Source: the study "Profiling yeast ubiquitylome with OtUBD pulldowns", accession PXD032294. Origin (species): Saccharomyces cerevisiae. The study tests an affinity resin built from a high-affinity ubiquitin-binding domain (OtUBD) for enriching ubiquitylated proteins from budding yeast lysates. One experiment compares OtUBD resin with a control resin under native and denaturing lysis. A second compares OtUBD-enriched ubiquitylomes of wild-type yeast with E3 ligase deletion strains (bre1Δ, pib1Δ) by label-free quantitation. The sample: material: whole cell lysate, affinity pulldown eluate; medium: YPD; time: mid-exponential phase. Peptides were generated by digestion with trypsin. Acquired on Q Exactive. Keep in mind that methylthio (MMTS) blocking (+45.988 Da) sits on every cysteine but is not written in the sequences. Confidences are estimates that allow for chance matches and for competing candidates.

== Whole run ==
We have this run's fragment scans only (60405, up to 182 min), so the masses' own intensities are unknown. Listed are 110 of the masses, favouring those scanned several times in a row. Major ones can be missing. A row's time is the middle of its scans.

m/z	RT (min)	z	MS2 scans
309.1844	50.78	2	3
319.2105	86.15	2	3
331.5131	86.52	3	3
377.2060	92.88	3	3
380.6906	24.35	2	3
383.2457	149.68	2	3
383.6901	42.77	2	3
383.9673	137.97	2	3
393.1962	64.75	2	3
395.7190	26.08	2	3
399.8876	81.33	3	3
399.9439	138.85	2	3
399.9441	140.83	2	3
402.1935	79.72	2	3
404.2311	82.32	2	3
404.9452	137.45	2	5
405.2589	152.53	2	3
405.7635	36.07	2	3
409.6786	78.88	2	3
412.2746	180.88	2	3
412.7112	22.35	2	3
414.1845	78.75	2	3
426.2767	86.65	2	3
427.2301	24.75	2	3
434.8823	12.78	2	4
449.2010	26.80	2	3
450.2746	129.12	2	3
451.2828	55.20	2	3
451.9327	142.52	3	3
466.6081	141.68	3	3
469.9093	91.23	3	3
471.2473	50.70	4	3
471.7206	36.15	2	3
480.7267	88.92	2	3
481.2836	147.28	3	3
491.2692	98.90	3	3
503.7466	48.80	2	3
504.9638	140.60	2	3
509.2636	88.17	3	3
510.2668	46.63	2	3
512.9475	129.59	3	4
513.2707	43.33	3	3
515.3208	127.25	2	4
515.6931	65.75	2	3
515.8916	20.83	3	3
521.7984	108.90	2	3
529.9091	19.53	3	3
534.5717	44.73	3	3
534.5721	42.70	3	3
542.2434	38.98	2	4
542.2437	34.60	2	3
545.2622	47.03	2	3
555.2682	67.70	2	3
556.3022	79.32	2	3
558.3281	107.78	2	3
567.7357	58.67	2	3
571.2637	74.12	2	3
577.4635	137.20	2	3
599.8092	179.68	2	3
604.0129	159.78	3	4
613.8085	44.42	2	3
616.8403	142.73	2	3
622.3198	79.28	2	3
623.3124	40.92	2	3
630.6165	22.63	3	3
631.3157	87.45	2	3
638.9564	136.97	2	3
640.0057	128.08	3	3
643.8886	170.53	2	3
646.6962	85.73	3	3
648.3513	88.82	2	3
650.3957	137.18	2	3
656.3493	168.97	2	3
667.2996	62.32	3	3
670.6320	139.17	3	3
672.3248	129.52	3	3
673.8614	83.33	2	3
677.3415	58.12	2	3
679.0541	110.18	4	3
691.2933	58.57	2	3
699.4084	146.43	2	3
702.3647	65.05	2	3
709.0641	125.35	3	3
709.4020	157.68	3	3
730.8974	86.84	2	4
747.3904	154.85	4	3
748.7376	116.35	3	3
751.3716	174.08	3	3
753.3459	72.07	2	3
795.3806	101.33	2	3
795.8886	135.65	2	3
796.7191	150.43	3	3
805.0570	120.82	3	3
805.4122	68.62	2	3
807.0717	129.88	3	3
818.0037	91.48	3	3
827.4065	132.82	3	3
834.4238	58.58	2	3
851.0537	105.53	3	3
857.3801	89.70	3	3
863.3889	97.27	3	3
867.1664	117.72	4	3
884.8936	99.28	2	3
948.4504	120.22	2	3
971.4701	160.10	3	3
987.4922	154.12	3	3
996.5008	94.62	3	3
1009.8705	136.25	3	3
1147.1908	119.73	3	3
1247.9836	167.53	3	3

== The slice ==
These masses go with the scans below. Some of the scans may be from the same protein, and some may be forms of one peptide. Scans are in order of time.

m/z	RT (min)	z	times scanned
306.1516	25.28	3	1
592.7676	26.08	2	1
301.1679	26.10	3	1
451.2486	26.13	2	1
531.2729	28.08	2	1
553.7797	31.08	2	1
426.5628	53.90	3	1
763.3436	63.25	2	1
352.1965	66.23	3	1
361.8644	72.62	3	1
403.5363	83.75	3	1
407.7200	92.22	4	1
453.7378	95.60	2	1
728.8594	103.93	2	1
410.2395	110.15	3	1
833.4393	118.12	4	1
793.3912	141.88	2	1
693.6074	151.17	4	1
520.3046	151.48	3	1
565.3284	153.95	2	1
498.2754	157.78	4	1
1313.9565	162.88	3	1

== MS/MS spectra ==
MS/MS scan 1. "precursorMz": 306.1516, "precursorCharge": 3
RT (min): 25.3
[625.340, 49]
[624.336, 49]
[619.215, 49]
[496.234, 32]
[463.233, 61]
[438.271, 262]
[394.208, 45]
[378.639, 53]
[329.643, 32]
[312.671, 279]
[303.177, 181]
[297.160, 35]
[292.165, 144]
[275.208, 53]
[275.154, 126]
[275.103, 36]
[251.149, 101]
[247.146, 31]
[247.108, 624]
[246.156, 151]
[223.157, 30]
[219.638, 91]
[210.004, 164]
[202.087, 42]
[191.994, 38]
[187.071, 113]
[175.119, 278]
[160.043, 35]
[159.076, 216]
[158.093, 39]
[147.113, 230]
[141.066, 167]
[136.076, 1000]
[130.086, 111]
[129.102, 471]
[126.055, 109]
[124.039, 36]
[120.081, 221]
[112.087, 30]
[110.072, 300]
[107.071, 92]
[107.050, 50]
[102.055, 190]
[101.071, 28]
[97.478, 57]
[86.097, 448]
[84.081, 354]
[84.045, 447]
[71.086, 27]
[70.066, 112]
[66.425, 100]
Best hit: EYGEYKK (0.99)
Peak annotations: 84.045 -> imm. E-H2O; 84.081 -> imm. K-NH3; 102.055 -> a1; 129.102 -> y1-H2O; 130.086 -> y1-NH3; 136.076 -> imm. Y; 147.113 -> y1; 219.638 -> y3^2+; 275.103 -> b2-H2O; 275.154 -> y4-H2O^2+; 275.208 -> y2; 312.671 -> y5^2+; 438.271 -> y3; 624.336 -> y5

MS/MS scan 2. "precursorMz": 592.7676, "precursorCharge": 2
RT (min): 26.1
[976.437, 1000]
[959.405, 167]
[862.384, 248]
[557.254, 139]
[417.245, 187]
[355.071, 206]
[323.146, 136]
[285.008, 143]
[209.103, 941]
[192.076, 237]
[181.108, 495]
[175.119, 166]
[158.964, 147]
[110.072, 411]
Best hit: AHNSENDLER (0.99)
Peak annotations: 110.072 -> imm. H; 175.119 -> y1; 181.108 -> a2; 209.103 -> b2; 323.146 -> b3; 417.245 -> y3; 557.254 -> y9^2+; 862.384 -> y7; 959.405 -> y8-NH3; 976.437 -> y8

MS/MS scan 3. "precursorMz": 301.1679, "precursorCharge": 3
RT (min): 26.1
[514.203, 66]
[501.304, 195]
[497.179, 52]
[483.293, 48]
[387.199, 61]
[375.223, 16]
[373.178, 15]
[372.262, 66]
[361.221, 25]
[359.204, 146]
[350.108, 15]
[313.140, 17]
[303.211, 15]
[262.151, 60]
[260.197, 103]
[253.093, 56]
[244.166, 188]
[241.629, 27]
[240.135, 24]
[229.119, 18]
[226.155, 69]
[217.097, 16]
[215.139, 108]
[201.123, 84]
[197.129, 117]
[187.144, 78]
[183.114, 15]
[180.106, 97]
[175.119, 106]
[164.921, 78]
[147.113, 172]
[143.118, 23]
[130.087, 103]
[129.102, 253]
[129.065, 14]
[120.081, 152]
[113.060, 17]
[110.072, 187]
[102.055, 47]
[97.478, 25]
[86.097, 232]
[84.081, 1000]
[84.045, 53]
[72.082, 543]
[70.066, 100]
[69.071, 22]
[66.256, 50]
Best hit: KFNHDIK (0.95)
Peak annotations: 84.081 -> imm. K-NH3; 86.097 -> imm. L/I; 110.072 -> imm. H; 120.081 -> imm. F; 129.102 -> y1-H2O; 130.087 -> y1-NH3; 147.113 -> y1; 260.197 -> y2; 313.140 -> b5-NH3^2+; 375.223 -> y3; 387.199 -> y6^2+; 514.203 -> internal FNHD

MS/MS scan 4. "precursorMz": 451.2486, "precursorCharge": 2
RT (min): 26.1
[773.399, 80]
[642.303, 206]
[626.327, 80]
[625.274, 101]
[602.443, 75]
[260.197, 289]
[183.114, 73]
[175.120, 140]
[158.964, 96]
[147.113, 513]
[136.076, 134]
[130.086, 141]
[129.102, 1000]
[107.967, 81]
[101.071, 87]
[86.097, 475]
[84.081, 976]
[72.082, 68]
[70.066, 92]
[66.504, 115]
Best hit: KFNHDIK (0.99)
Peak annotations: 84.081 -> imm. K-NH3; 86.097 -> imm. L/I; 129.102 -> y1-H2O; 130.086 -> y1-NH3; 147.113 -> y1; 260.197 -> y2; 625.274 -> b5-NH3; 626.327 -> y5; 642.303 -> b5; 773.399 -> y6

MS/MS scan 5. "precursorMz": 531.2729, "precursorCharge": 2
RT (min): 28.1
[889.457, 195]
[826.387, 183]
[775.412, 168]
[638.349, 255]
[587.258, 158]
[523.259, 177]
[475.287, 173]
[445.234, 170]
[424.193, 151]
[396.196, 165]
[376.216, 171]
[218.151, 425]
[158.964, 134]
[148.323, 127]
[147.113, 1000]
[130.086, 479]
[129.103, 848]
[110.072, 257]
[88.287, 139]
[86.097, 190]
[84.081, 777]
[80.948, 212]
Best hit: ATNHYVSAAK (0.99)
Peak annotations: 84.081 -> imm. K-NH3; 110.072 -> imm. H; 129.103 -> y1-H2O; 130.086 -> y1-NH3; 147.113 -> y1; 218.151 -> y2; 376.216 -> y4; 396.196 -> a4; 424.193 -> b4; 445.234 -> y8^2+; 475.287 -> y5; 587.258 -> b5; 638.349 -> y6; 775.412 -> y7; 826.387 -> b8-H2O; 889.457 -> y8

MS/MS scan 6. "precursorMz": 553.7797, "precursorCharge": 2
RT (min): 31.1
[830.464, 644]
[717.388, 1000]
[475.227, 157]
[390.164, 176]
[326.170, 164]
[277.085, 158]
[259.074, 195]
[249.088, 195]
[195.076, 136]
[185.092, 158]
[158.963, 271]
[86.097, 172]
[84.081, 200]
Best hit: M[Oxidation]ELSTRPEK (0.90)
Peak annotations: 84.081 -> imm. K-NH3; 86.097 -> imm. L/I; 249.088 -> a2; 259.074 -> b2-H2O; 277.085 -> b2; 326.170 -> b3-CH4SO; 390.164 -> b3; 717.388 -> y6; 830.464 -> y7

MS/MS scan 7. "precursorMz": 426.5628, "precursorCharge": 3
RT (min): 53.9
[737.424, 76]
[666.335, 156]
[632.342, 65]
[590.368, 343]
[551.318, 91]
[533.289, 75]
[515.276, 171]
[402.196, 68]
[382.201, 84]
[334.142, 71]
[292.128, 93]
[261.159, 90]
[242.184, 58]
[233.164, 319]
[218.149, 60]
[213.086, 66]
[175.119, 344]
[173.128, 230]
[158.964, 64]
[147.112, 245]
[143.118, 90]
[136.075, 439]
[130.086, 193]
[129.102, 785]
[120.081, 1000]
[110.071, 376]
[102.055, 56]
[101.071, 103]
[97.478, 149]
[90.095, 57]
Best hit: LKASDPDYQIK (0.95)
Peak annotations: 101.071 -> imm. Q; 129.102 -> y1-H2O; 130.086 -> y1-NH3; 136.075 -> imm. Y; 147.112 -> y1; 242.184 -> b2; 382.201 -> y6^2+; 402.196 -> internal KASD; 515.276 -> b5; 551.318 -> y4; 666.335 -> y5

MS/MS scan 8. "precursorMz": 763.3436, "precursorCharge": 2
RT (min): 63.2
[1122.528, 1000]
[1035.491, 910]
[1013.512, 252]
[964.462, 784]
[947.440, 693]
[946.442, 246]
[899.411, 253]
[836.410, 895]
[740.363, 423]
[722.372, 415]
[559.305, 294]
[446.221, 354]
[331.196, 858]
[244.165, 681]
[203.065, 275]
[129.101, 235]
Best hit: DSSNSAQNYLDSPK (0.99)
Peak annotations: 129.101 -> y1-H2O; 203.065 -> b2; 244.165 -> y2; 331.196 -> y3; 446.221 -> y4; 559.305 -> y5; 722.372 -> y6; 836.410 -> y7; 946.442 -> y8-H2O; 947.440 -> y8-NH3; 964.462 -> y8; 1035.491 -> y9; 1122.528 -> y10

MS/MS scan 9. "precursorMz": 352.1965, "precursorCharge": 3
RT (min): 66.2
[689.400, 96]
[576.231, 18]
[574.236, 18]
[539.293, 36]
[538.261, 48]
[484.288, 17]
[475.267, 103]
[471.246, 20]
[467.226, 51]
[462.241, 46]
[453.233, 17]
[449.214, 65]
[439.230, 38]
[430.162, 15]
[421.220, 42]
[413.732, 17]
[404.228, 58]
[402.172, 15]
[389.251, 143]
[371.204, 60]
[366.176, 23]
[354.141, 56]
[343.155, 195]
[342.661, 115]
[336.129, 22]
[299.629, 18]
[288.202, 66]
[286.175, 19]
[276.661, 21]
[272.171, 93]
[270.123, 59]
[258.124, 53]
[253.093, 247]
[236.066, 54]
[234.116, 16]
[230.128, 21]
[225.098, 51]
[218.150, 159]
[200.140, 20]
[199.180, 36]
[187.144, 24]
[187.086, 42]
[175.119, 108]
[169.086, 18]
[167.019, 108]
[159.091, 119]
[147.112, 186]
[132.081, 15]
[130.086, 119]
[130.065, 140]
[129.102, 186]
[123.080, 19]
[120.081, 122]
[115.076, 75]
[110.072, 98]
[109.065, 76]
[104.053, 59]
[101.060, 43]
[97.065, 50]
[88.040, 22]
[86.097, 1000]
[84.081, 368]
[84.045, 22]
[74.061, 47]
Best hit: IDHTIAWAK (0.90)
Peak annotations: 74.061 -> y1^2+; 84.081 -> imm. K-NH3; 86.097 -> imm. L/I; 88.040 -> imm. D; 110.072 -> imm. H; 129.102 -> y1-H2O; 130.086 -> y1-NH3; 147.112 -> y1; 159.091 -> imm. W; 200.140 -> y2-H2O; 218.150 -> y2; 225.098 -> internal DH-CO; 230.128 -> internal AW-CO; 234.116 -> b4^2+; 253.093 -> internal DH; 258.124 -> internal AW; 286.175 -> internal TIA; 336.129 -> internal DHT-H2O; 354.141 -> internal DHT; 366.176 -> b3; 404.228 -> y3; 413.732 -> y7^2+; 439.230 -> a4; 449.214 -> b4-H2O; 462.241 -> y8-H2O^2+; 467.226 -> b4; 471.246 -> y8^2+; 475.267 -> y4; 689.400 -> y6

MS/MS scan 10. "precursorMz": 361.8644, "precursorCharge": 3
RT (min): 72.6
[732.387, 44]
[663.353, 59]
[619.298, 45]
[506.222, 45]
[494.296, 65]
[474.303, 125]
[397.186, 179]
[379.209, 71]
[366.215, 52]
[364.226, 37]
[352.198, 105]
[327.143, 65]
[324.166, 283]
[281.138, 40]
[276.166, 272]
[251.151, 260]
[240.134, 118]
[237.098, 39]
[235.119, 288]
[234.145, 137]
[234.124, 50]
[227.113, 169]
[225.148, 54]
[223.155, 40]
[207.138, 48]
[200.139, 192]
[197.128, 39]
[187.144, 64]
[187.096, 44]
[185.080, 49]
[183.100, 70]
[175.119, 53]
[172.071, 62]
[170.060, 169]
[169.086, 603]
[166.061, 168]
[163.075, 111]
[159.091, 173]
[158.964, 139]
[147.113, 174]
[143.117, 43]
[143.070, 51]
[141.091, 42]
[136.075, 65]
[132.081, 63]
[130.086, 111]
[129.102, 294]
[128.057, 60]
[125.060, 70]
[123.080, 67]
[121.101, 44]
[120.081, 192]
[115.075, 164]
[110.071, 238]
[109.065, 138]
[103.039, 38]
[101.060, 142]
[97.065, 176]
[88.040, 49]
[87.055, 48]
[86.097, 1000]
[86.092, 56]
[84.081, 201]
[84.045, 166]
Best hit: TLHILDDTR (0.98)
Peak annotations: 86.097 -> imm. L/I; 88.040 -> imm. D; 110.071 -> imm. H; 175.119 -> y1; 187.096 -> y3-H2O^2+; 187.144 -> a2; 197.128 -> b2-H2O; 276.166 -> y2; 352.198 -> b3; 506.222 -> y4; 619.298 -> y5; 732.387 -> y6

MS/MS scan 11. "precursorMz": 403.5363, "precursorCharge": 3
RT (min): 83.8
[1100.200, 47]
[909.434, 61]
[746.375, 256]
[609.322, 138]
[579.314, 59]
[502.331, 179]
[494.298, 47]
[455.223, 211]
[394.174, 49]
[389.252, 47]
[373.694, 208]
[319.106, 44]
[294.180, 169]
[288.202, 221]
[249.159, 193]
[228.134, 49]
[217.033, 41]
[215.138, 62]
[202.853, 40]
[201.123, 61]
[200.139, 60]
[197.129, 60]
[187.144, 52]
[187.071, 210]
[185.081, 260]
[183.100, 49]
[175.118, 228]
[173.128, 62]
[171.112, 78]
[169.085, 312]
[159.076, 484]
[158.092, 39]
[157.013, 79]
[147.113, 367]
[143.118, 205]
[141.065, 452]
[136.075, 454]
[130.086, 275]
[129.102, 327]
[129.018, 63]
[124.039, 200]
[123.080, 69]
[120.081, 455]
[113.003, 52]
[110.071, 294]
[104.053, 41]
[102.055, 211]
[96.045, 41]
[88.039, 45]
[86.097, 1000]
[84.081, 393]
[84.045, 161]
Best hit: GELYHDSIFK (0.99)
Peak annotations: 84.045 -> imm. E-H2O; 84.081 -> imm. K-NH3; 86.097 -> imm. L/I; 88.039 -> imm. D; 102.055 -> imm. E; 110.071 -> imm. H; 120.081 -> imm. F; 129.102 -> y1-H2O; 130.086 -> y1-NH3; 136.075 -> imm. Y; 147.113 -> y1; 159.076 -> a2; 173.128 -> internal SI-CO; 187.071 -> b2; 201.123 -> internal SI; 294.180 -> y2; 373.694 -> y6^2+; 389.252 -> y3-H2O; 455.223 -> y7^2+; 494.298 -> y4; 609.322 -> y5; 746.375 -> y6

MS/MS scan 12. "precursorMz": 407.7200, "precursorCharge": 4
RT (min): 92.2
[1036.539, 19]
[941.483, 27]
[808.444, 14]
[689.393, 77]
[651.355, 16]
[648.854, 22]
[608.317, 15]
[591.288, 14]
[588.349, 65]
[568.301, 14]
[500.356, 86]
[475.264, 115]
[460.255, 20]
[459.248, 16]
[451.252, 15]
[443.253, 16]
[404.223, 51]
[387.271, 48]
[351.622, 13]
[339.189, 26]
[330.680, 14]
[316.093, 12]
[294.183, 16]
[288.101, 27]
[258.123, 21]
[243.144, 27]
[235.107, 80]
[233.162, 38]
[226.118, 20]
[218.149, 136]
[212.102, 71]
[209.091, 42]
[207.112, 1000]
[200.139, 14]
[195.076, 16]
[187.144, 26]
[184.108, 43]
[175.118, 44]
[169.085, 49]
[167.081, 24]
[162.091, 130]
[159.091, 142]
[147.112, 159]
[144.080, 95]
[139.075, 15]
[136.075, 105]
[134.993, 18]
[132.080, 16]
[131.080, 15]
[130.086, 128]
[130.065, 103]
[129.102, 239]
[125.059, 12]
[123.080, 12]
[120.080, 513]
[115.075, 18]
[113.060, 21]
Compared with scan 9, the neutral mass is about 573.28 Da heavier. The peaks in common include that scan's y1, y2, y4 and y6.
Best hit: SFPNKIDHTIAWAK (0.99)
Peak annotations: 120.080 -> imm. F; 129.102 -> y1-H2O; 130.086 -> y1-NH3; 147.112 -> y1; 159.091 -> imm. W; 184.108 -> internal PN-CO; 200.139 -> y2-H2O; 207.112 -> a2; 212.102 -> internal PN; 218.149 -> y2; 235.107 -> b2; 243.144 -> internal NK; 258.123 -> internal AW; 475.264 -> y4; 568.301 -> b10-H2O^2+; 588.349 -> y5; 648.854 -> y11^2+; 689.393 -> y6; 808.444 -> y7-H2O; 941.483 -> y8

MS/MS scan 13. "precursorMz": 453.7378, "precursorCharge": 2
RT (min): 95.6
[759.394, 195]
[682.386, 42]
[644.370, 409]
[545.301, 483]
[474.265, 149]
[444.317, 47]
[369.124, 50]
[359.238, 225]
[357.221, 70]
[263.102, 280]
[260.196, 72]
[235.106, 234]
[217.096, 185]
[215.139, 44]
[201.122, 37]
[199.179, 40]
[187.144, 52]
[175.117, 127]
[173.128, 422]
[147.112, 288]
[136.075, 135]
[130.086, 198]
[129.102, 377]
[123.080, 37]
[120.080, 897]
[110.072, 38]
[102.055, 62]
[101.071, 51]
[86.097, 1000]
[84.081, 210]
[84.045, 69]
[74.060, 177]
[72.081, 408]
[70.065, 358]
Best hit: FDVADAIR (0.99)
Peak annotations: 72.081 -> imm. V; 86.097 -> imm. L/I; 120.080 -> imm. F; 175.117 -> y1; 235.106 -> a2; 263.102 -> b2; 359.238 -> y3; 474.265 -> y4; 545.301 -> y5; 644.370 -> y6; 759.394 -> y7

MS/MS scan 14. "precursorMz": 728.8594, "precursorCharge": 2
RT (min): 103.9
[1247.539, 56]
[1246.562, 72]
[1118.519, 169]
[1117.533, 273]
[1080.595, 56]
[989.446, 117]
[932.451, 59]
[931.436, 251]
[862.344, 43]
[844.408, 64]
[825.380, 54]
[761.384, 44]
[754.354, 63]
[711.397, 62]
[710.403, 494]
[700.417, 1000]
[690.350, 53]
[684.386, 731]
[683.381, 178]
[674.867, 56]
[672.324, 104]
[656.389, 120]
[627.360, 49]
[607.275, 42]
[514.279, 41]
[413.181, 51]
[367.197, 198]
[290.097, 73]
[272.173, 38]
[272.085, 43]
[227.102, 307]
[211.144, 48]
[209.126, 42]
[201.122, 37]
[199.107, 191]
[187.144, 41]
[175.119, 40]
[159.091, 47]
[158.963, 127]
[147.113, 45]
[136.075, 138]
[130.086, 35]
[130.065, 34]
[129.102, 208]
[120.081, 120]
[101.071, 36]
Best hit: IPEWSSQYVGYK (0.99)
Peak annotations: 101.071 -> imm. Q; 129.102 -> y1-H2O; 130.086 -> y1-NH3; 136.075 -> imm. Y; 147.113 -> y1; 159.091 -> imm. W; 211.144 -> b2; 367.197 -> y3; 413.181 -> internal PEW; 672.324 -> y11^2+; 844.408 -> y7; 931.436 -> y8; 1117.533 -> y9; 1246.562 -> y10

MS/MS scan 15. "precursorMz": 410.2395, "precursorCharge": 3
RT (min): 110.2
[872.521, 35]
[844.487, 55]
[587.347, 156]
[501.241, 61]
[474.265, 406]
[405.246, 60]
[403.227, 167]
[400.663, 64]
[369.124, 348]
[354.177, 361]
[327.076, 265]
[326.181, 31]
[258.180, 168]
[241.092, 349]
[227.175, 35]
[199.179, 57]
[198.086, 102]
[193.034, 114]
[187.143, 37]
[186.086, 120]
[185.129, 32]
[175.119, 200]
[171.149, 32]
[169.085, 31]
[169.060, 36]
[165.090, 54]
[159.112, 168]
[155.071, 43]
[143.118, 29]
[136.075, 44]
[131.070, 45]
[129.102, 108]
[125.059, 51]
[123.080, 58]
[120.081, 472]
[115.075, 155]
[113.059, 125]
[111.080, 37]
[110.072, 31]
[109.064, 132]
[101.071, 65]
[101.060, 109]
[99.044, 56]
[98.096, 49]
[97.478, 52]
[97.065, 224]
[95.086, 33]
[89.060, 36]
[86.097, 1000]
Best hit: GQVVGSIIALDR with an M+1 precursor (0.99)
Peak annotations: 86.097 -> imm. L/I; 101.071 -> imm. Q; 169.060 -> b2-NH3; 175.119 -> y1; 186.086 -> b2; 403.227 -> y3; 474.265 -> y4; 587.347 -> y5; 844.487 -> y8

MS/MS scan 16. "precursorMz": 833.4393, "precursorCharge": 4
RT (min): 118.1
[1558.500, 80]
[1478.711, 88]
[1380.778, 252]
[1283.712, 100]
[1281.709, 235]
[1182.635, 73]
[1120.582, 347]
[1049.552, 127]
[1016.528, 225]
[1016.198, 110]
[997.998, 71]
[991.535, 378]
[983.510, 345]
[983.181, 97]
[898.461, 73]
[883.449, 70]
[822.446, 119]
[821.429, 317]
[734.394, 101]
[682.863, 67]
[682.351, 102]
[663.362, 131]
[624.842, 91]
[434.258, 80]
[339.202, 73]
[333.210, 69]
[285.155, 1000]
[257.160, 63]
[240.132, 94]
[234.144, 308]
Best hit: GQVVGSIIALDRQEVVSTDDKEGLSATQTVSK (0.90)
Peak annotations: 234.144 -> y2; 257.160 -> a3; 285.155 -> b3; 333.210 -> y3; 434.258 -> y4; 624.842 -> y12^2+; 663.362 -> y6; 682.351 -> y13^2+; 734.394 -> y7; 821.429 -> y8; 883.449 -> y17^2+; 983.181 -> y28^3+; 991.535 -> y10; 1016.198 -> y29^3+; 1016.528 -> y29^3+ M+1; 1120.582 -> y11; 1478.711 -> y14

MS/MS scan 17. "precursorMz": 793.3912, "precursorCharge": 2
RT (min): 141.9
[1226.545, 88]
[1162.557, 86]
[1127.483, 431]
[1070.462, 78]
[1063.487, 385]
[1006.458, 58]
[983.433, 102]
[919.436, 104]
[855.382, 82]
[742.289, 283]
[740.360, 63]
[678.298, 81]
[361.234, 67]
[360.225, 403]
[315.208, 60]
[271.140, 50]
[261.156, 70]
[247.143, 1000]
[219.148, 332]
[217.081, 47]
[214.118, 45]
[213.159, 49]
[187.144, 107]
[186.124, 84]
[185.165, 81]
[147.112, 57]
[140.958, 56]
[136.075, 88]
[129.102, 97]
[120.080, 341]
Best hit: VFLVGSGAIGCEM[Oxidation]LK (0.99)
Peak annotations: 120.080 -> imm. F; 129.102 -> y1-H2O; 147.112 -> y1; 185.165 -> internal LV-CO; 213.159 -> internal LV; 219.148 -> a2; 247.143 -> b2; 360.225 -> b3; 742.289 -> y6; 919.436 -> y9-CH4SO; 983.433 -> y9; 1006.458 -> y10-CH4SO; 1063.487 -> y11-CH4SO; 1070.462 -> y10; 1127.483 -> y11; 1162.557 -> y12-CH4SO; 1226.545 -> y12

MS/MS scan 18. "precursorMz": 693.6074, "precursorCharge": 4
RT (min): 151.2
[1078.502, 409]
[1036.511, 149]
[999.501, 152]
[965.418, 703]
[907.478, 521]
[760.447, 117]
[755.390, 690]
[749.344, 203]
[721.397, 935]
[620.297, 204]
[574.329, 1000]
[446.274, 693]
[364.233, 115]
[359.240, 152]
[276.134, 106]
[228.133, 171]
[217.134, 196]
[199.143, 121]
Best hit: VVGIAHLEKQEESDSIEWFQSALR (0.90)
Peak annotations: 199.143 -> b2; 276.134 -> internal FQ; 359.240 -> y3; 446.274 -> y4; 574.329 -> y5; 721.397 -> y6; 907.478 -> y7; 1036.511 -> y8

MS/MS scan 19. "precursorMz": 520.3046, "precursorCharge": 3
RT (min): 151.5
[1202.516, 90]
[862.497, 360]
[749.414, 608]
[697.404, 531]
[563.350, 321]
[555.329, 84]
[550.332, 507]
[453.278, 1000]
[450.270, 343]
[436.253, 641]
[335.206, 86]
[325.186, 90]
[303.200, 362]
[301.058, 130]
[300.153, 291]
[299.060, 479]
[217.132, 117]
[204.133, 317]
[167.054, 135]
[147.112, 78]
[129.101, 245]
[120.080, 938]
Best hit: KPLNPFLGELFVGK (0.99)
Peak annotations: 120.080 -> imm. F; 129.101 -> y1-H2O; 147.112 -> y1; 204.133 -> y2; 300.153 -> internal LGE; 303.200 -> y3; 325.186 -> internal PLN; 436.253 -> b4-NH3; 450.270 -> y4; 453.278 -> b4; 550.332 -> b5; 555.329 -> b10^2+; 563.350 -> y5; 697.404 -> b6; 749.414 -> y7; 862.497 -> y8

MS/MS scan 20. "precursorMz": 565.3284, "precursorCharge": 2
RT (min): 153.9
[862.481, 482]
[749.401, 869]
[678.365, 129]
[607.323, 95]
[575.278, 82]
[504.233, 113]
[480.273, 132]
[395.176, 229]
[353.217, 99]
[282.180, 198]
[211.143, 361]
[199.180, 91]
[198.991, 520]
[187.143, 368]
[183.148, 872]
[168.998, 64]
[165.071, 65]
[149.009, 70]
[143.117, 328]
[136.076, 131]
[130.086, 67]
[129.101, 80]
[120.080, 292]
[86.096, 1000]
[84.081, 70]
Best hit: GIPLAAIVCVK (0.99)
Peak annotations: 84.081 -> imm. K-NH3; 86.096 -> imm. L/I; 129.101 -> y1-H2O; 130.086 -> y1-NH3; 143.117 -> a2; 183.148 -> internal IP-CO; 211.143 -> internal IP; 282.180 -> internal PLA; 353.217 -> internal PLAA; 395.176 -> y3; 480.273 -> y9^2+; 607.323 -> y5; 678.365 -> y6; 749.401 -> y7; 862.481 -> y8

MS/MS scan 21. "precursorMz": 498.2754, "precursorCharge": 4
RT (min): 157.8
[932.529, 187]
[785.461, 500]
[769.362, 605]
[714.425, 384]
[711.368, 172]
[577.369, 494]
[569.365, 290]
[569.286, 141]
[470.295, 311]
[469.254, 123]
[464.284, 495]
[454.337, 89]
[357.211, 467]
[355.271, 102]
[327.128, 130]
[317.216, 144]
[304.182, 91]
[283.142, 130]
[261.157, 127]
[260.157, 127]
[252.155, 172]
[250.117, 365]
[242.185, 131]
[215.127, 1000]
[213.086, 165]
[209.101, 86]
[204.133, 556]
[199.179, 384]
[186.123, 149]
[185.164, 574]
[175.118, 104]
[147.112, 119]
Best hit: VLKLDPDNYFAHIFLGK (0.99)
Peak annotations: 147.112 -> y1; 185.164 -> a2; 186.123 -> y2-H2O; 204.133 -> y2; 209.101 -> internal AH; 213.086 -> internal DP; 242.185 -> internal LK; 261.157 -> internal IF; 317.216 -> y3; 327.128 -> internal PDN; 355.271 -> internal LKL; 357.211 -> internal KLD; 454.337 -> b4; 464.284 -> y4; 469.254 -> internal FAHI; 470.295 -> internal LKLD; 569.365 -> b5; 577.369 -> y5; 714.425 -> y6; 785.461 -> y7; 932.529 -> y8

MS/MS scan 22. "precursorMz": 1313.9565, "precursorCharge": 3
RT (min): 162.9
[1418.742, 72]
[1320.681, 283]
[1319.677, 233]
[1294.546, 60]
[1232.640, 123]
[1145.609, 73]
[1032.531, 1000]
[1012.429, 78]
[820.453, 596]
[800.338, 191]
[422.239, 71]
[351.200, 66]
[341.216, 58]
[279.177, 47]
Best hit: IQVNDDDPDPNANAANGSDEIDQLVSSLPDPSTLAGFK (0.90)
Peak annotations: 341.216 -> b3; 351.200 -> y3; 422.239 -> y4; 800.338 -> b7; 820.453 -> y8; 1032.531 -> y10; 1145.609 -> y11; 1232.640 -> y12; 1294.546 -> b12; 1319.677 -> y13; 1320.681 -> y13 M+1; 1418.742 -> y14

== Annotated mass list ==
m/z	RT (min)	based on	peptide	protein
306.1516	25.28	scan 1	EYGEYKK	UBA1
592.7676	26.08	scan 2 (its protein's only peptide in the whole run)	AHNSENDLER	ENA5 (rests on one peptide)
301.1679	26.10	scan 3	KFNHDIK	UBA1
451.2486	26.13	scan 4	KFNHDIK	UBA1
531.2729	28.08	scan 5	ATNHYVSAAK	SKI3
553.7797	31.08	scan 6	M[Oxidation]ELSTRPEK	THS1
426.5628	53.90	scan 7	LKASDPDYQIK	SKI3
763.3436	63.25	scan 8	DSSNSAQNYLDSPK	GDE1
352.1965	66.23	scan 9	IDHTIAWAK	UBA1
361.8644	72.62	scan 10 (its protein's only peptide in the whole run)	TLHILDDTR	PCL8 (rests on one peptide)
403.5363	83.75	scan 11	GELYHDSIFK	GYP6
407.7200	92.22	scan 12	SFPNKIDHTIAWAK	UBA1
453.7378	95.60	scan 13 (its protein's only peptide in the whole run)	FDVADAIR	ESBP6 (rests on one peptide)
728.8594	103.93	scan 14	IPEWSSQYVGYK	GDE1
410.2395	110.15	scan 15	GQVVGSIIALDR with an M+1 precursor	URA5
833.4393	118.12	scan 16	GQVVGSIIALDRQEVVSTDDKEGLSATQTVSK	URA5
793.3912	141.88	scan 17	VFLVGSGAIGCEM[Oxidation]LK	UBA1
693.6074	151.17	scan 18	VVGIAHLEKQEESDSIEWFQSALR	SKI3
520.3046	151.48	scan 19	KPLNPFLGELFVGK	KES1
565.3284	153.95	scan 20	GIPLAAIVCVK	URA5 (or a close relative)
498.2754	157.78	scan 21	VLKLDPDNYFAHIFLGK	SKI3
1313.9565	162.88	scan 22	IQVNDDDPDPNANAANGSDEIDQLVSSLPDPSTLAGFK	UBA1

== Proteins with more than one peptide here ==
- Scans 1, 3, 4, 9, 12, 17 and 22: 6 peptides of Ubiquitin-activating enzyme E1 1 (UBA1, P22515). These scans cover residues 245-251, 437-451, 604-617, 683-689 and 778-815 of its 1024 residues.
- Scans 5, 7, 18 and 21: 4 peptides of Superkiller protein 3 (SKI3, P17883). These scans cover residues 30-46, 66-75, 196-206 and 707-730 of its 1432 residues.
- Scans 8 and 14: 2 peptides of Glycerophosphocholine phosphodiesterase GDE1 (GDE1, Q02979). These scans cover residues 12-23 and 59-72 of its 1223 residues.
- Scans 15, 16 and 20: 3 peptides of Orotate phosphoribosyltransferase 1 (URA5, P13298). These scans cover residues 78-88 and 153-184 of its 226 residues. 1 of the peptides could also come from a close relative.